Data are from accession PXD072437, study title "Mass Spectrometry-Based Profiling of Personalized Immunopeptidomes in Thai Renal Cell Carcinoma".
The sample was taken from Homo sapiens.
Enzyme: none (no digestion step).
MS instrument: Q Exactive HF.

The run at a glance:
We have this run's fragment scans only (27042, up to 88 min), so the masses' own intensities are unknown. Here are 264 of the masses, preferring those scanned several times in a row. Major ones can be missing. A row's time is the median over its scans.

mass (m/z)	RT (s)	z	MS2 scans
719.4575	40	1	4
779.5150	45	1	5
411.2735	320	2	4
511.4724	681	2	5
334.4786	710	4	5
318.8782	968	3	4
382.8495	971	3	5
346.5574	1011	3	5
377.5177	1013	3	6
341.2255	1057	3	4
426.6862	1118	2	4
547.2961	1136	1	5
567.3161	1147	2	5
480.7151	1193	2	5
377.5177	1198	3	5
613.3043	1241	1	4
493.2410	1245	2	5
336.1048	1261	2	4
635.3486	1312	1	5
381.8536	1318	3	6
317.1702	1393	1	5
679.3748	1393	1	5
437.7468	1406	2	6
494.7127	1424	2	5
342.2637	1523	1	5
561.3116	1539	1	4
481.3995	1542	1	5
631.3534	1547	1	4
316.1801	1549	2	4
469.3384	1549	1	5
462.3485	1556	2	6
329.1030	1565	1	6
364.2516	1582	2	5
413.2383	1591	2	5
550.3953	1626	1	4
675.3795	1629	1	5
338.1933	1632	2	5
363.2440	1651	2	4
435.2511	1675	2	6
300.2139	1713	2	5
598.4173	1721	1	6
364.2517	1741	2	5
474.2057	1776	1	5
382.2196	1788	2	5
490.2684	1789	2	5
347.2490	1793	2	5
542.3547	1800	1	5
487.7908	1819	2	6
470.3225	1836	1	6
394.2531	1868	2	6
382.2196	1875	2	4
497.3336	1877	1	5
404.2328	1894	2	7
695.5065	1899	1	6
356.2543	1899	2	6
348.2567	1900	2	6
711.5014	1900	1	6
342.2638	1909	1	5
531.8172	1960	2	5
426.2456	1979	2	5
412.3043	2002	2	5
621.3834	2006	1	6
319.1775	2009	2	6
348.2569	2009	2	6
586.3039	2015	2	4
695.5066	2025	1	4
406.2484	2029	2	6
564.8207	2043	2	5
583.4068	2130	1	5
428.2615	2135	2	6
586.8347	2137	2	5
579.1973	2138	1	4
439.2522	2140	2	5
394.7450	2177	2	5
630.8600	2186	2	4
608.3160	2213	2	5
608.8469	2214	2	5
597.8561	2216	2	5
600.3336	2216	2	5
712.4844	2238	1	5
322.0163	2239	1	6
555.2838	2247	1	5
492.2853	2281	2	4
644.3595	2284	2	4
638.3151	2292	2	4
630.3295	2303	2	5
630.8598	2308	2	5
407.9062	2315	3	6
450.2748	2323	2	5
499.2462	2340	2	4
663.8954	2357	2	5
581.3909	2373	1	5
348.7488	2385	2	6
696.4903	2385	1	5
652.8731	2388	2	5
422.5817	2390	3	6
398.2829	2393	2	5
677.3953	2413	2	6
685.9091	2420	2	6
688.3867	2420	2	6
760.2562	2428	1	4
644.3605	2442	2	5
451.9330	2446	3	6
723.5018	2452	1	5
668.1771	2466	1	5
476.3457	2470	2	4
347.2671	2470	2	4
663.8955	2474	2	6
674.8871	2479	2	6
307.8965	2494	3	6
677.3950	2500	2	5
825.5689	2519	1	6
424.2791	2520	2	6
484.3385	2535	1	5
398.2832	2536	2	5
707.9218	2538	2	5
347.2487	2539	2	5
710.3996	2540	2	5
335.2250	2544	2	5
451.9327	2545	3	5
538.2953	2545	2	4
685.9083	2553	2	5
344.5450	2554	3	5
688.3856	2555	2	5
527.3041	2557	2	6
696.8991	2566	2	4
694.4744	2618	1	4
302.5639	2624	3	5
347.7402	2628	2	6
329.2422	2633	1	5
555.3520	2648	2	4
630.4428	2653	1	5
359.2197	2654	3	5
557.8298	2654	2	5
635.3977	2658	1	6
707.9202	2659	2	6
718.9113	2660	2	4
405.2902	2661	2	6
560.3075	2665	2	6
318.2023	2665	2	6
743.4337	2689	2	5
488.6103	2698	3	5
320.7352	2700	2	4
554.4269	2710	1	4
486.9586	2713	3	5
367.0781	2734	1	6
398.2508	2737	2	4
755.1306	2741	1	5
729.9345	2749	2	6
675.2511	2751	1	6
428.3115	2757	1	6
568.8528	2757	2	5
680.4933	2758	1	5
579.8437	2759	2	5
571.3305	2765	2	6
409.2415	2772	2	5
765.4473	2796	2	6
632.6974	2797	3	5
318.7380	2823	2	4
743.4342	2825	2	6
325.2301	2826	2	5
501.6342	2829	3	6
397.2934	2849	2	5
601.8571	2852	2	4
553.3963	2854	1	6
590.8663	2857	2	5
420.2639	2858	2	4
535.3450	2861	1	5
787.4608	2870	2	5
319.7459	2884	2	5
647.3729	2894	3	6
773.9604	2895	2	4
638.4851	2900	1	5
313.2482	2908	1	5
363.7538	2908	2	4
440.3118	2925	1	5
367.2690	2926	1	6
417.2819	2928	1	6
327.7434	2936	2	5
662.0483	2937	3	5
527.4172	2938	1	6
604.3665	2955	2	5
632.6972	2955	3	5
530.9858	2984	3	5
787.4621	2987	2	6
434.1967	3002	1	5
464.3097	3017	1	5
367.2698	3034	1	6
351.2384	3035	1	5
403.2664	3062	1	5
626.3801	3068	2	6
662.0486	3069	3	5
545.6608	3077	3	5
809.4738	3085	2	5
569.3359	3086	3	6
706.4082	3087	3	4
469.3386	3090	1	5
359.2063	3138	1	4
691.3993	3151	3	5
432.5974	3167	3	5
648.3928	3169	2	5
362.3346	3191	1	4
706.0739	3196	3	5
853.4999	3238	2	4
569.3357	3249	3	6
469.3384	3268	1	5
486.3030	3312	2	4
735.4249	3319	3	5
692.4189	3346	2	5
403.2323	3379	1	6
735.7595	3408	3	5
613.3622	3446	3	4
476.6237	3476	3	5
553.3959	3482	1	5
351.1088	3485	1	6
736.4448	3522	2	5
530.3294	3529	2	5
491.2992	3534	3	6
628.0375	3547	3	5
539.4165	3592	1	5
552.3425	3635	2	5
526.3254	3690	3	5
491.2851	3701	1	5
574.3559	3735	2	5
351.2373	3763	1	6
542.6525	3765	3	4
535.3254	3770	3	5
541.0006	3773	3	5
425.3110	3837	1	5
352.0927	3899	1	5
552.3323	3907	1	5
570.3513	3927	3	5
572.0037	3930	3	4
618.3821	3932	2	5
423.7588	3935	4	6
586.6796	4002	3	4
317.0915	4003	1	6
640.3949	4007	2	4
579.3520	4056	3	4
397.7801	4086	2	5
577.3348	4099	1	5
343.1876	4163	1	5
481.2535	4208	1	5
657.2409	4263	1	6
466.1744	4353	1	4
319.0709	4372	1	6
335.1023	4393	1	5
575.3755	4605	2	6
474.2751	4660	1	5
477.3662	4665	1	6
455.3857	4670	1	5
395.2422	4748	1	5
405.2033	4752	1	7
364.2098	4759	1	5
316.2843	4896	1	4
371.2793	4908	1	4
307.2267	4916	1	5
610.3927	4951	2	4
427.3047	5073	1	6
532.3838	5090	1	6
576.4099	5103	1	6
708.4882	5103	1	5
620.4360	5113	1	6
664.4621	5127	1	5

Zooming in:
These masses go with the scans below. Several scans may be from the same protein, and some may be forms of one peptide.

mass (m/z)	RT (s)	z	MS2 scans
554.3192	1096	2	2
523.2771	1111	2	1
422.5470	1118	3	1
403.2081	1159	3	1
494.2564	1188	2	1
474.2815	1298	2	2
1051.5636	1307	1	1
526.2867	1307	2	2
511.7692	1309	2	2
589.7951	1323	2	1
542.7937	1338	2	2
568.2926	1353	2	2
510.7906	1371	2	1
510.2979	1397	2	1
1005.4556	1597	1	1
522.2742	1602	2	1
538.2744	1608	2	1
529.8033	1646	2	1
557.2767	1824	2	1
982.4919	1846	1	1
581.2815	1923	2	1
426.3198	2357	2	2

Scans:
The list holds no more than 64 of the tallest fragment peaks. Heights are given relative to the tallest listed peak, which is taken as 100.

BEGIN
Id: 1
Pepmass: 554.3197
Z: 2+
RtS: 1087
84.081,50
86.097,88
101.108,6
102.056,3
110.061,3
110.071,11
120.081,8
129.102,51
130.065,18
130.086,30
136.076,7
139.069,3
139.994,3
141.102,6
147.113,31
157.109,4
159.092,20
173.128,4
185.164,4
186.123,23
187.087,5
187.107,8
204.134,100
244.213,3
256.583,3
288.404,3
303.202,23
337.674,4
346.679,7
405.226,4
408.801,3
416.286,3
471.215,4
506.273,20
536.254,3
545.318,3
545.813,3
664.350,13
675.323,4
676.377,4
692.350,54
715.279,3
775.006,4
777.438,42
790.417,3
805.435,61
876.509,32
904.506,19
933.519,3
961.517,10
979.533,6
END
Fragment assignments:
204.134	y2
86.097	imm L/I
805.435	b6
692.350	b5
129.102	y1-H2O
84.081	imm K-NH3
777.438	a6
876.509	a7
147.113	y1
130.086	y1-NH3
303.202	y3
186.123	y2-H2O
506.273	b4
159.092	imm W
904.506	b7
961.517	b8
120.081	imm F
187.107	y2-NH3
346.679	b5 2+
101.108	imm K
675.323	b5-NH3
337.674	b5-H2O 2+
405.226	b3
545.318	parent-H2O 2+
416.286	y4
933.519	y8-H2O
536.254	int. TFTW
Suggested sequence: RTFTWLVGK
Conf.: 0.99

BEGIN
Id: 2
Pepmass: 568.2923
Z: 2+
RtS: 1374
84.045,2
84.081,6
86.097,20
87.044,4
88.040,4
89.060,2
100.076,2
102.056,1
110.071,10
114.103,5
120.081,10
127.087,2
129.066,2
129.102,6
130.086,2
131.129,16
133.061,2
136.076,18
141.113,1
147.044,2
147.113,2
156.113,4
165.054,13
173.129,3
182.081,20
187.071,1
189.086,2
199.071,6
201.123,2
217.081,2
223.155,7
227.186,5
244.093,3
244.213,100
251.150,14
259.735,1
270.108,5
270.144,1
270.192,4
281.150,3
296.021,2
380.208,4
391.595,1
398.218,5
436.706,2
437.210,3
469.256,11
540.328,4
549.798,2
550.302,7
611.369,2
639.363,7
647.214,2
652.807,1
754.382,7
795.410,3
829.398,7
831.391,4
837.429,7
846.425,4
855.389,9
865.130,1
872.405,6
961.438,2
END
Fragment assignments:
86.097	imm L/I
182.081	y1
136.076	imm Y
251.150	b2
469.256	b4
120.081	imm F
110.071	imm H
639.363	b6
223.155	a2
754.382	b7
837.429	b8-H2O
398.218	b3
380.208	b3-H2O
88.040	imm D
281.150	y2
611.369	a6
Suggested sequence: HLFAVADTVY
Conf.: 0.98

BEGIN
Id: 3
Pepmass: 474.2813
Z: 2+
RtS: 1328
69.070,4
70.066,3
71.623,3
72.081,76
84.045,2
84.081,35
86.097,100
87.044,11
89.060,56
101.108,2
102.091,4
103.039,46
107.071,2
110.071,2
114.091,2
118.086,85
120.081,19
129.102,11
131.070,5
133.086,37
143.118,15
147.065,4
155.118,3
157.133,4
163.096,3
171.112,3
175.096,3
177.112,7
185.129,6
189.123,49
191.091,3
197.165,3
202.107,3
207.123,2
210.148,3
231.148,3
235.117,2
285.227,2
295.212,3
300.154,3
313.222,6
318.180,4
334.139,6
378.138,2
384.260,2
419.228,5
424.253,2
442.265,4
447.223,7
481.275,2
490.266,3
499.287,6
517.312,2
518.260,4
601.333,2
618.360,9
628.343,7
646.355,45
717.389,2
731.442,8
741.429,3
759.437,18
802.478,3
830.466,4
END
Fragment assignments:
86.097	imm L/I
118.086	y1
72.081	imm V
189.123	y2
646.355	b6
84.081	imm K-NH3
120.081	imm F
759.437	b7
618.360	a6
731.442	a7
628.343	b6-H2O
447.223	int. LEGF
499.287	b5
313.222	b3
334.139	int. EGF
185.129	int. AL
318.180	int. GFI
442.265	b4
157.133	int. AL-CO
295.212	b3-H2O
171.112	y2-H2O
300.154	int. LEG
741.429	b7-H2O
101.108	a1
481.275	b5-H2O
84.045	imm E-H2O
424.253	b4-H2O
285.227	a3
Suggested sequence: KALEGFIAV
Conf.: 0.99

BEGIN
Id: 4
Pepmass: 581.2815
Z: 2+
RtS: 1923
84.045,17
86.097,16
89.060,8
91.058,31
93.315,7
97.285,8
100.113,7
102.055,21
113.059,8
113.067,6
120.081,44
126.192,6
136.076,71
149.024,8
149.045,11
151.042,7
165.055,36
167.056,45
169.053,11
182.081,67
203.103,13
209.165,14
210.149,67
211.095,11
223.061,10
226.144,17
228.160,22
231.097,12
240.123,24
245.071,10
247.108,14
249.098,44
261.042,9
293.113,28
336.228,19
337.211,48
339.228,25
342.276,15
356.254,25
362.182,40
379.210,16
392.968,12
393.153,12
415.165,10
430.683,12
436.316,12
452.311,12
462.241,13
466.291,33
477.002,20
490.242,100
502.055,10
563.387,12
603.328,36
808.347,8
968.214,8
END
Fragment assignments:
490.242	b4
136.076	imm Y
182.081	y1
120.081	imm F
249.098	b2
362.182	b3
603.328	b5
293.113	y2-H2O
102.055	imm E
84.045	a1
379.210	int. HLQ
86.097	imm L/I
Suggested sequence: [Gln->pyro-Glu]-QHLQLFTEY
Conf.: 0.98

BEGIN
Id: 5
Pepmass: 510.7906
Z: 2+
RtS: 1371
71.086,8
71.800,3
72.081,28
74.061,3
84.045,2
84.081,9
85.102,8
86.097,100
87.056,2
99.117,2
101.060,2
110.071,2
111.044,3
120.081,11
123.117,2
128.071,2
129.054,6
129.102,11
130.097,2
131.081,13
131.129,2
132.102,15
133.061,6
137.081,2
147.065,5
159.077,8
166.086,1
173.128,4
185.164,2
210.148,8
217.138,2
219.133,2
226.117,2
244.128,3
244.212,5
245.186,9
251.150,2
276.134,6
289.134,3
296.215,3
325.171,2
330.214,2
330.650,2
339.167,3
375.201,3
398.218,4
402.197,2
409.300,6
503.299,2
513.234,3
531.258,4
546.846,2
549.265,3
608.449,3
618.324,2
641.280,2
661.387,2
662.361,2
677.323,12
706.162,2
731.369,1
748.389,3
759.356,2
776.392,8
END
Fragment assignments:
86.097	imm L/I
72.081	imm V
132.102	y1
131.081	a2
677.323	b6
120.081	imm F
245.186	y2
84.081	imm K-NH3
159.077	b2
776.392	b7
276.134	int. FQ
531.258	b5-H2O
244.128	int. DK
549.265	b5
375.201	int. FQV
339.167	b6 2+
402.197	b4
84.045	imm Q-NH3
503.299	int. KFQV
330.650	b6-NH3 2+
Suggested sequence: SADKFQVLL
Conf.: 0.95

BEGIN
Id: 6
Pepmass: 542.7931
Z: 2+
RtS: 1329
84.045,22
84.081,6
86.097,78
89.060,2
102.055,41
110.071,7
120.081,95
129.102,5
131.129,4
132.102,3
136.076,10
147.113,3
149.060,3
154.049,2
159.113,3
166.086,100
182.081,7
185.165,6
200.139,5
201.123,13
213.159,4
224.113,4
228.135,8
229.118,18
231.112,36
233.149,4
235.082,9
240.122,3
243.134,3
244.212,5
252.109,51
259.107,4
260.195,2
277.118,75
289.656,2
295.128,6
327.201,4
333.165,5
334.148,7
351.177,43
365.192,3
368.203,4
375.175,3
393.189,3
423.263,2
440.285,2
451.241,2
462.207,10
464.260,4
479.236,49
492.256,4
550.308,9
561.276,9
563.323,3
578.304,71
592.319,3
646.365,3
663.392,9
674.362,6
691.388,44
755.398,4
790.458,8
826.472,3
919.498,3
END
Fragment assignments:
166.086	y1
120.081	imm F
86.097	imm L/I
277.118	y2-H2O
578.304	b5
252.109	b2
479.236	b4
691.388	b6
351.177	b3
102.055	imm E
84.045	imm E-H2O
229.118	int. VE
201.123	int. VE-CO
462.207	b4-NH3
550.308	a5
235.082	b2-NH3
663.392	a6
561.276	b5-NH3
228.135	int. VQ
790.458	b7
110.071	imm H
334.148	b3-NH3
674.362	b6-NH3
295.128	y2
185.165	int. VL-CO
333.165	b3-H2O
200.139	int. VQ-CO
213.159	int. VL
327.201	int. VQV
464.260	int. HVQV
224.113	a2
365.192	int. HVQ
240.122	b4 2+
919.498	b8
289.656	b5 2+
451.241	a4
440.285	int. VQVL
Suggested sequence: NHVQVLVEF
Conf.: 0.99

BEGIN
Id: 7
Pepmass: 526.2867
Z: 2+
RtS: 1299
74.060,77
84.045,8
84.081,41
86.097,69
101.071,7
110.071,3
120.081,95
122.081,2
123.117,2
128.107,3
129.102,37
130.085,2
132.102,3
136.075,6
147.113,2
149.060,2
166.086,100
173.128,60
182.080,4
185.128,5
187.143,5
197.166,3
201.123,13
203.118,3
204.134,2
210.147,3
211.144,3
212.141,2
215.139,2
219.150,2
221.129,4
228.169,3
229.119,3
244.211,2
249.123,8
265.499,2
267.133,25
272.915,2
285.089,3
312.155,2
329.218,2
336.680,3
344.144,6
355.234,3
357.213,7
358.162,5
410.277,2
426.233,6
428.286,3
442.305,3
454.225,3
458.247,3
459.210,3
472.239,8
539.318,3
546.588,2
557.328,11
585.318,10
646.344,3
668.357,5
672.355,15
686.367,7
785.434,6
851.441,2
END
Fragment assignments:
166.086	y1
120.081	imm F
74.060	a1
86.097	imm L/I
173.128	a2
84.081	imm K-NH3
267.133	y2
672.355	b6
201.123	b2
557.328	b5
249.123	y2-H2O
84.045	imm E-H2O
472.239	int. KVED
357.213	int. KVE
344.144	int. VED
426.233	y7 2+
785.434	b7
187.143	int. LT-CO
358.162	int. EDL
229.119	int. VE
336.680	b6 2+
428.286	b4
459.210	int. EDLT
228.169	int. VK
539.318	b5-H2O
329.218	b3
410.277	b4-H2O
215.139	int. LT
Suggested sequence: TVKVEDLTF
Conf.: 0.99

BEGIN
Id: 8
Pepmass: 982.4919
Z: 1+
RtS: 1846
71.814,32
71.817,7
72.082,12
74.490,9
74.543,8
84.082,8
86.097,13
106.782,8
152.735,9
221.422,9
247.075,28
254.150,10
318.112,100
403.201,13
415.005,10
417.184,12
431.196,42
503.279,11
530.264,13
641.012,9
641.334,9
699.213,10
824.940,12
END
Fragment assignments:
318.112	b3
431.196	b4
247.075	b2
530.264	b5
86.097	imm L/I
403.201	a4
72.082	imm V
Suggested sequence: DMALVATVY
Conf.: 0.95

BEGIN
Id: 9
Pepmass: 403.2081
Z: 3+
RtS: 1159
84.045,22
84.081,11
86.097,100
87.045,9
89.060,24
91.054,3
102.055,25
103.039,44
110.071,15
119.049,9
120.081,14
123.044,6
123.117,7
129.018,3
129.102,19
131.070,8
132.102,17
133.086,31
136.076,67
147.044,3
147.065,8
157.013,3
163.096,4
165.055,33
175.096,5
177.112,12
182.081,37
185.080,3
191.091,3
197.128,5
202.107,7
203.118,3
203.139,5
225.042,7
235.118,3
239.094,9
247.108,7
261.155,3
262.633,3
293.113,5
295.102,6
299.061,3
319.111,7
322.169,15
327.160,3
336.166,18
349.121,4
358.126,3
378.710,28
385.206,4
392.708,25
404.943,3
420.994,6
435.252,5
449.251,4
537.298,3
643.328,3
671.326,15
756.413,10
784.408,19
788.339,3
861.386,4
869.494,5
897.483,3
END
Fragment assignments:
86.097	imm L/I
136.076	imm Y
182.081	y1
102.055	imm E
392.708	b6 2+
84.045	imm E-H2O
784.408	b6
336.166	b5 2+
110.071	imm H
671.326	b5
120.081	imm F
756.413	a6
869.494	a7
293.113	y2-H2O
449.251	b7 2+
897.483	b7
262.633	b4 2+
327.160	b5-H2O 2+
643.328	a5
Suggested sequence: HERTFLLEY
Conf.: 0.98

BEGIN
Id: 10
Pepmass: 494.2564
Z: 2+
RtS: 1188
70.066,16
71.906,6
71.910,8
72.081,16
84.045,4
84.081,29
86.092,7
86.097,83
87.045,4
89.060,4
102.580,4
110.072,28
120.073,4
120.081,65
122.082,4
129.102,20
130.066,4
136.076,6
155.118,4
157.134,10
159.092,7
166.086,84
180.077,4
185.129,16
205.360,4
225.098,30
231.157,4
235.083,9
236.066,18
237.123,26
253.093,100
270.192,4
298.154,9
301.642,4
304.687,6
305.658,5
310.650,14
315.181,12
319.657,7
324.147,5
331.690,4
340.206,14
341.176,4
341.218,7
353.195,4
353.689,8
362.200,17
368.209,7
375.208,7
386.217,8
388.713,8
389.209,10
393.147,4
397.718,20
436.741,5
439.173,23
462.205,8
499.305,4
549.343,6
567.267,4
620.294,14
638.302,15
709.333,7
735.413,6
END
Fragment assignments:
253.093	b2
166.086	y1
86.097	imm L/I
120.081	imm F
225.098	a2
84.081	imm K-NH3
110.072	imm H
237.123	y2
439.173	b3
185.129	int. AL
638.302	b5
620.294	b5-H2O
310.650	b5-H2O 2+
315.181	int. WK
157.134	int. AL-CO
235.083	b2-H2O
386.217	int. WKA
159.092	imm W
319.657	b5 2+
368.209	y6 2+
549.343	y5
735.413	y6
436.741	y7 2+
324.147	int. HW
567.267	b4
499.305	int. WKAL
Suggested sequence: DHWKALAF
Conf.: 0.99

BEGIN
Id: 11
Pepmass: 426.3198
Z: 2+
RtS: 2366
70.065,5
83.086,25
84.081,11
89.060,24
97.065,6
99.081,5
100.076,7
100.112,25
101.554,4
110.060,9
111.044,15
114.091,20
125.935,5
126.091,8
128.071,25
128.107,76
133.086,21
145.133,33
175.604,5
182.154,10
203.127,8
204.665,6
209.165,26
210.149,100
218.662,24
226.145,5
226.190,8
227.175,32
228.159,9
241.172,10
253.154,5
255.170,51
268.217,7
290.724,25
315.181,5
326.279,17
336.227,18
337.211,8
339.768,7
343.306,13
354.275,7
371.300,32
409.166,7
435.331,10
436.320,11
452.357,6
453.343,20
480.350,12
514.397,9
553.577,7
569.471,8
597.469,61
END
Fragment assignments: no ion series assigned
Suggested sequence: not identified

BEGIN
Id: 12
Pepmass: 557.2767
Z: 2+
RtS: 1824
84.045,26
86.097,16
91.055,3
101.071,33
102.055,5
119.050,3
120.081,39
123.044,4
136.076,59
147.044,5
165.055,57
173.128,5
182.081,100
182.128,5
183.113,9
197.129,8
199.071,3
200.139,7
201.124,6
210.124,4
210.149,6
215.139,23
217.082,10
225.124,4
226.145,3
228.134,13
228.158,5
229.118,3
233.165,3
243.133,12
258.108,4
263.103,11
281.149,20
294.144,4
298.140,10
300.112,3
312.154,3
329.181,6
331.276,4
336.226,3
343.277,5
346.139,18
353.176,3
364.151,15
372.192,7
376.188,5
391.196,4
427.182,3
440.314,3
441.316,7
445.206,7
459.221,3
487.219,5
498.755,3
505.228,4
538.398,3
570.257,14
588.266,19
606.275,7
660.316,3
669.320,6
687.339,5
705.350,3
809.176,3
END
Fragment assignments:
182.081	y1
136.076	imm Y
120.081	imm F
101.071	imm Q
84.045	imm E-H2O
215.139	a2
281.149	y2
588.266	b5-H2O
346.139	int. FDT-H2O
86.097	imm L/I
364.151	int. FDT
228.134	int. VQ
243.133	b2
263.103	int. FD
217.082	int. DT
183.113	int. TV-H2O
200.139	int. VQ-CO
372.192	b3-H2O
606.275	b5
329.181	int. TVQ
201.124	int. TV
687.339	b6-H2O
173.128	int. TV-CO
487.219	b4-H2O
102.055	a1
376.188	int. LFD
225.124	b2-H2O
391.196	y3-H2O
505.228	b4
705.350	b6
199.071	int. DT-H2O
Suggested sequence: ELFDTVQVY
Conf.: 0.99

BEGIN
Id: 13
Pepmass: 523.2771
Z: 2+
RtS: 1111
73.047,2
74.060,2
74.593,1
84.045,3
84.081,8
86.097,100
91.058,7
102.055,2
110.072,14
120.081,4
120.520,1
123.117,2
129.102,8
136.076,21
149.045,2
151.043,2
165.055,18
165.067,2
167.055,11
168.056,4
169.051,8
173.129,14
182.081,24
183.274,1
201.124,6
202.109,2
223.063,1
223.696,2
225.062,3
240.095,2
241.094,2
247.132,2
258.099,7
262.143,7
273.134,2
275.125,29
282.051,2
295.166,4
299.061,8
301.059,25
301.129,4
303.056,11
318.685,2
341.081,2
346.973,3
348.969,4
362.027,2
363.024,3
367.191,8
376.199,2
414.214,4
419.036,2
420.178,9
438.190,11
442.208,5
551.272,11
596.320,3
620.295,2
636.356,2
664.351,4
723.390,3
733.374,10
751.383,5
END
Fragment assignments:
86.097	imm L/I
275.125	b2
182.081	y1
136.076	imm Y
110.072	imm H
173.129	int. IS-CO
438.190	b3
551.272	b4
733.374	b6-H2O
420.178	b3-H2O
367.191	b6-H2O 2+
201.124	int. IS
751.383	b6
295.166	y2
301.129	int. HY
664.351	b5
414.214	int. HYL
723.390	a6
376.199	b6 2+
273.134	int. HY-CO
247.132	a2
Suggested sequence: HHYLISIY
Conf.: 0.99

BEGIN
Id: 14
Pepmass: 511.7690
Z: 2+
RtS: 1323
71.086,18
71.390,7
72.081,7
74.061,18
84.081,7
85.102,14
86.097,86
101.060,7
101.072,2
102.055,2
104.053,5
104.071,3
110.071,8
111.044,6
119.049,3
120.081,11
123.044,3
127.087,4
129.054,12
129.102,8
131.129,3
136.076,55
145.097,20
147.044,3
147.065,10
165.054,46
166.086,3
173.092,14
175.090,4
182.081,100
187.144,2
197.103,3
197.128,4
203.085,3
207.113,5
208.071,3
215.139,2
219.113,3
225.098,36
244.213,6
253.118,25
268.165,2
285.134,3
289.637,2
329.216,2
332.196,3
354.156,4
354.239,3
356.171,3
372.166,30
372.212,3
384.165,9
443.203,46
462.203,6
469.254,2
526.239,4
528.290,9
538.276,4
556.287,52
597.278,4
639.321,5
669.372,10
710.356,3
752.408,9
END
Fragment assignments:
182.081	y1
86.097	imm L/I
136.076	imm Y
556.287	b5
443.203	b4
225.098	b2
372.166	b3
253.118	y2
145.097	int. TA-CO
74.061	imm T
173.092	int. TA
120.081	imm F
669.372	b6
752.408	b7-H2O
528.290	a5
110.071	imm H
538.276	b5-H2O
197.128	int. IT-H2O
354.156	b3-H2O
285.134	int. HF
332.196	int. FAL
356.171	int. HFA
197.103	a2
219.113	int. FA
215.139	int. IT
469.254	int. HFAL
187.144	int. IT-CO
Suggested sequence: SHFALITAY
Conf.: 0.99

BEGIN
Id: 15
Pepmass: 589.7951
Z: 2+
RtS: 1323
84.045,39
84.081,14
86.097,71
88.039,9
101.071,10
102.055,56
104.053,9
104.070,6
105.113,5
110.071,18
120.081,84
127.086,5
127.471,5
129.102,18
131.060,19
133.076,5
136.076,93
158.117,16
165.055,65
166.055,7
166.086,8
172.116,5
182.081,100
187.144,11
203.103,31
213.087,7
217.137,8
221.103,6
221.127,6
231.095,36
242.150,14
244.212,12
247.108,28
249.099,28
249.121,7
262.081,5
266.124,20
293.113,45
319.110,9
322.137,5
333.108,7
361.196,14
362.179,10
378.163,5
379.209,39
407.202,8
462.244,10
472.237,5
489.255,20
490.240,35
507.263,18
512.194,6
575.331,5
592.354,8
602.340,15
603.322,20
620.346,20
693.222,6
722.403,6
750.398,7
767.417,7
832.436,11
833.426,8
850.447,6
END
Compared with scan 4, this peptide measures about 17.03 Da heavier. Shared peaks include that scan's y1. Shifted by that mass: scan 4's b2 to 266.124, b3 to 379.209, b4 to 507.263, b5 to 620.346.
Fragment assignments:
182.081	y1
136.076	imm Y
120.081	imm F
86.097	imm L/I
102.055	imm E
293.113	y2-H2O
84.045	imm E-H2O
379.209	b3
231.095	int. TE
490.240	b4-NH3
203.103	int. TE-CO
249.099	b2-NH3
603.322	b5-NH3
266.124	b2
620.346	b5
489.255	b4-H2O
110.071	imm H
507.263	b4
602.340	b5-H2O
242.150	int. LQ
361.196	b3-H2O
362.179	b3-NH3
101.071	a1
592.354	a5
249.121	int. FT
750.398	b6-NH3
767.417	b6
213.087	int. TE-H2O
850.447	b7-H2O
221.127	int. FT-CO
378.163	int. FTE
Suggested sequence: QHLQLFTEY
Conf.: 0.99

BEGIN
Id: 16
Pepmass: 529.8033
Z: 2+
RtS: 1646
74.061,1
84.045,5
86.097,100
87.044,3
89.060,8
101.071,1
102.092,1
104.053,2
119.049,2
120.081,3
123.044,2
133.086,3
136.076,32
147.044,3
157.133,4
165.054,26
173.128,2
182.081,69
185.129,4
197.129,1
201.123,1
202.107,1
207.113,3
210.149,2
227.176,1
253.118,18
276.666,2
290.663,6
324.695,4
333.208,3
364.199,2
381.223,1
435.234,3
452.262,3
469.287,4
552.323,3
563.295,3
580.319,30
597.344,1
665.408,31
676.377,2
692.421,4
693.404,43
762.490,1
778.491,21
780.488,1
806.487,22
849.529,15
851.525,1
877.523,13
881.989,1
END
Fragment assignments:
86.097	imm L/I
182.081	y1
693.404	b6
136.076	imm Y
665.408	a6
580.319	b5
806.487	b7
778.491	a7
253.118	y2
849.529	a8
877.523	b8
290.663	b5 2+
84.045	a1
185.129	int. LA
469.287	int. LRAQ
157.133	int. LA-CO
207.113	b2-H2O
452.262	b4
435.234	b4-NH3
552.323	a5
563.295	b5-NH3
676.377	b6-NH3
364.199	b3-NH3
197.129	a2
101.071	imm Q
381.223	b3
227.176	int. IL
Suggested sequence: [Gln->pyro-Glu]-QLRAQILAY
Conf.: 0.99

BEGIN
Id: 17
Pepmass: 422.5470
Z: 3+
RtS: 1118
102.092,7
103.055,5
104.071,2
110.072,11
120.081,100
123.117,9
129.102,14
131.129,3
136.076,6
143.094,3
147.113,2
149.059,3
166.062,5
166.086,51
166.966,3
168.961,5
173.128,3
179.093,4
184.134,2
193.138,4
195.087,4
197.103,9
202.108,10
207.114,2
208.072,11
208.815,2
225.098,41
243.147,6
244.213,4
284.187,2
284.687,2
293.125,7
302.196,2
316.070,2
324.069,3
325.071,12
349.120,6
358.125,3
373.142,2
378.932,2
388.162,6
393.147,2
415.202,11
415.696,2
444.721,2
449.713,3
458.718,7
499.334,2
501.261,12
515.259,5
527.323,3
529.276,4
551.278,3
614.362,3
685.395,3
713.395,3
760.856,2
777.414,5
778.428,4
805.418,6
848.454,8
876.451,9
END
Fragment assignments:
120.081	imm F
166.086	y1
225.098	b2
415.202	b7 2+
110.072	imm H
197.103	a2
458.718	b8 2+
136.076	imm Y
388.162	b3
515.259	b9 2+
449.713	b8-H2O 2+
Suggested sequence: SHYDGIRSLAF
Conf.: 0.90

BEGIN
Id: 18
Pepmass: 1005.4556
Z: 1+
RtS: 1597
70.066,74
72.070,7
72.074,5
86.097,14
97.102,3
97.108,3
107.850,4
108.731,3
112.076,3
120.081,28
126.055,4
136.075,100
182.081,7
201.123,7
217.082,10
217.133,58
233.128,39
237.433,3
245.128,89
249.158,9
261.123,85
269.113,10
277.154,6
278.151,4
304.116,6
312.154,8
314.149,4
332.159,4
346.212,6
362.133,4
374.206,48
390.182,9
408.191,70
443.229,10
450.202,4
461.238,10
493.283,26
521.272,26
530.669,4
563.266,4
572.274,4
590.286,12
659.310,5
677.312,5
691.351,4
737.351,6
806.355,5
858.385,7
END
Fragment assignments:
136.075	imm Y
245.128	b2
261.123	int. PY
70.066	imm P
408.191	b3
217.133	a2
374.206	int. PYL
233.128	int. PY-CO
120.081	imm F
521.272	b4
493.283	a4
86.097	imm L/I
461.238	int. PYLS
217.082	int. SE
269.113	y2
249.158	int. YL-CO
201.123	int. LS
182.081	y1
858.385	y7
304.116	int. SES
277.154	int. YL
737.351	b6
677.312	int. PYLSES
Suggested sequence: FPYLSESY
Conf.: 0.98

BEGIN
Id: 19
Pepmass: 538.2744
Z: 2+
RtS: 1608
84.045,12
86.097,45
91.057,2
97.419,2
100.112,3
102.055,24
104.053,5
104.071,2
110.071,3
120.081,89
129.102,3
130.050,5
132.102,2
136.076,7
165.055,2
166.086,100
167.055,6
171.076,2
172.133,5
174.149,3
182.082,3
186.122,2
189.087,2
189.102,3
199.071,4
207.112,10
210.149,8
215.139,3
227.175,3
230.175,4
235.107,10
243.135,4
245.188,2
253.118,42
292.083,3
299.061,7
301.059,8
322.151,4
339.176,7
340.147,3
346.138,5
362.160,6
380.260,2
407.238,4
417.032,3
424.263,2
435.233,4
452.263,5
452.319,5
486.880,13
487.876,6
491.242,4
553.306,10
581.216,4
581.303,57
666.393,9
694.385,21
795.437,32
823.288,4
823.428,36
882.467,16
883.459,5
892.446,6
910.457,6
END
Fragment assignments:
166.086	y1
120.081	imm F
581.303	b5
86.097	imm L/I
253.118	y2
823.428	b7
795.437	a7
102.055	imm E
694.385	b6
882.467	a8
84.045	a1
235.107	y2-H2O
553.306	a5
666.393	a6
339.176	b3
910.457	b8
892.446	b8-H2O
452.263	b4
435.233	b4-NH3
243.135	int. IE
322.151	b3-NH3
215.139	int. IE-CO
424.263	a4
Suggested sequence: [Gln->pyro-Glu]-QARIEIESF
Conf.: 0.99

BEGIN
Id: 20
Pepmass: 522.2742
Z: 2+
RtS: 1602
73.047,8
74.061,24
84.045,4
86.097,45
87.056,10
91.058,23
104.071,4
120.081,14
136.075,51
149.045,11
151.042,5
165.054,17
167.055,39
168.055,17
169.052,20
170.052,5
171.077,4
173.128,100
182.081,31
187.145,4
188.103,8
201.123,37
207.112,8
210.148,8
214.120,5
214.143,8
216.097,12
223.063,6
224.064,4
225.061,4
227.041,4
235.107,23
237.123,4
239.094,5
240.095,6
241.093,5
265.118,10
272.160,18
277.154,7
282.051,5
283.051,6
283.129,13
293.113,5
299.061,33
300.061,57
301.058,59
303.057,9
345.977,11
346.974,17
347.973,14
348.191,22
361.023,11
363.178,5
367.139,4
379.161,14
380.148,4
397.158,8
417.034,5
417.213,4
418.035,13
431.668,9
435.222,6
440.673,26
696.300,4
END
Fragment assignments:
173.128	a2
136.075	imm Y
86.097	imm L/I
201.123	b2
182.081	y1
74.061	imm T
348.191	int. LAY
272.160	b3
379.161	y3-H2O
283.129	y2
265.118	y2-H2O
87.056	imm N
435.222	b4
380.148	y3-NH3
417.213	b4-H2O
Suggested sequence: SLAYLVNTY
Conf.: 0.98

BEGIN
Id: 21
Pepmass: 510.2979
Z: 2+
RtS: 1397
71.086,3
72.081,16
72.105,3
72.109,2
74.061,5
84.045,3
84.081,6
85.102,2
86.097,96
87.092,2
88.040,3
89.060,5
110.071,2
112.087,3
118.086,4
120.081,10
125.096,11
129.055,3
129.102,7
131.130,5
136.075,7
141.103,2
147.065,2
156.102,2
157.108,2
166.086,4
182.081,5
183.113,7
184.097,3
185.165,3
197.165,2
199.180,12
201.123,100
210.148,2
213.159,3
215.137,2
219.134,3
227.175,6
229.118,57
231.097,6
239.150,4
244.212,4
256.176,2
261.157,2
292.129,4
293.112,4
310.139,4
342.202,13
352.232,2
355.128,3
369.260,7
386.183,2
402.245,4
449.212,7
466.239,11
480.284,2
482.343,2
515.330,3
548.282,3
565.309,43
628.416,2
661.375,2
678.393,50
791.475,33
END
Fragment assignments:
201.123	a2
86.097	imm L/I
229.118	b2
678.393	y5
565.309	y4
791.475	y6
72.081	imm V
342.202	b3
199.180	int. LL-CO
466.239	y3
449.212	y3-NH3
369.260	int. LVR
136.075	imm Y
227.175	int. LL
182.081	y1
293.112	y2-NH3
292.129	y2-H2O
310.139	y2
88.040	a1
112.087	imm R-NH3
84.045	imm Q-NH3
548.282	y4-NH3
213.159	int. LV
185.165	int. LV-CO
482.343	int. LLVR
256.176	int. VR
Suggested sequence: DLLLVRQY
Conf.: 0.99

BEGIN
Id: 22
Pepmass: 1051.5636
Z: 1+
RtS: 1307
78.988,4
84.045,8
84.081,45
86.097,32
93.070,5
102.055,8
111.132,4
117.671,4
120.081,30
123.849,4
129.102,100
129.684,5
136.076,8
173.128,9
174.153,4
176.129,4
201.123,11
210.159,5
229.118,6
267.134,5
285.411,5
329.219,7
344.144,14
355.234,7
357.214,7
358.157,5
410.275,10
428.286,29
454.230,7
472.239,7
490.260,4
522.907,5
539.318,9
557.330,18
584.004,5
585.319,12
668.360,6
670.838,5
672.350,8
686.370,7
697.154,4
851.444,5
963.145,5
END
The same neutral mass as scan 7, in a different charge state and at about the same time. The peaks in common include that scan's b2, b3, b4, b5, b6 and y2.
Fragment assignments:
84.081	imm K-NH3
86.097	imm L/I
120.081	imm F
428.286	b4
557.330	b5
344.144	int. VED
201.123	b2
410.275	b4-H2O
173.128	a2
539.318	b5-H2O
672.350	b6
102.055	imm E
84.045	imm E-H2O
472.239	int. KVED
357.214	int. KVE
329.219	b3
851.444	y7
267.134	y2
Suggested sequence: TVKVEDLTF
Conf.: 0.99

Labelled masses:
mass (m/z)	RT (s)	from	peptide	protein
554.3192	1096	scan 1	RTFTWLVGK	MYO1C
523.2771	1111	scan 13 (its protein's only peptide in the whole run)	HHYLISIY	AP3M1 (rests on one peptide)
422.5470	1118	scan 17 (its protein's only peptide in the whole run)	SHYDGIRSLAF	STRN4 (rests on one peptide)
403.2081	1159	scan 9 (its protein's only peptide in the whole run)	HERTFLLEY	SNX6 (or a close relative) (rests on one peptide)
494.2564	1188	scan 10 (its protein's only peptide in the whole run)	DHWKALAF	MAN1B1 (rests on one peptide)
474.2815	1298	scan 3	KALEGFIAV	EPAS1
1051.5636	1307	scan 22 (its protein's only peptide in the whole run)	TVKVEDLTF	PRMT1 (rests on one peptide)
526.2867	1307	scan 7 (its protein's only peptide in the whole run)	TVKVEDLTF	PRMT1 (rests on one peptide)
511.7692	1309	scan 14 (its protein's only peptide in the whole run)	SHFALITAY	TBKBP1 (rests on one peptide)
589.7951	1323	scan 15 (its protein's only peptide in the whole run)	QHLQLFTEY	ATL1 (or a close relative) (rests on one peptide)
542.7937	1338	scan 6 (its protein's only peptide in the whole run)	NHVQVLVEF	NR1H4 (rests on one peptide)
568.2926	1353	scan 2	HLFAVADTVY	MYO1C
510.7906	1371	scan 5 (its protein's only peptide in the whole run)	SADKFQVLL	COMMD4 (rests on one peptide)
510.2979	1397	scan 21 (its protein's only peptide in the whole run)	DLLLVRQY	MSH2 (rests on one peptide)
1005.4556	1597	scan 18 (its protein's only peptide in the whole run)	FPYLSESY	NAGK (rests on one peptide)
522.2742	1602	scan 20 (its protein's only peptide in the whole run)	SLAYLVNTY	MTCH2 (rests on one peptide)
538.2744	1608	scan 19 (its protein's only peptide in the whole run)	[Gln->pyro-Glu]-QARIEIESF	HSPA5 (rests on one peptide)
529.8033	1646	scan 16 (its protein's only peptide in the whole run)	[Gln->pyro-Glu]-QLRAQILAY	SMARCA2 (rests on one peptide)
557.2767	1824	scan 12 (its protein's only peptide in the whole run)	ELFDTVQVY	NPRL2 (rests on one peptide)
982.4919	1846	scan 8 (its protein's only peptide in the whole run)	DMALVATVY	TSR1 (rests on one peptide)
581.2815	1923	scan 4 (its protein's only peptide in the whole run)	[Gln->pyro-Glu]-QHLQLFTEY	ATL1 (or a close relative) (rests on one peptide)
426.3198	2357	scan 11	not assigned	-

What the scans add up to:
- Scans 1 and 2: 2 peptides of Unconventional myosin-Ic (MYO1C, O00159). These scans cover residues 115-124 and 388-396 of its 1063 residues.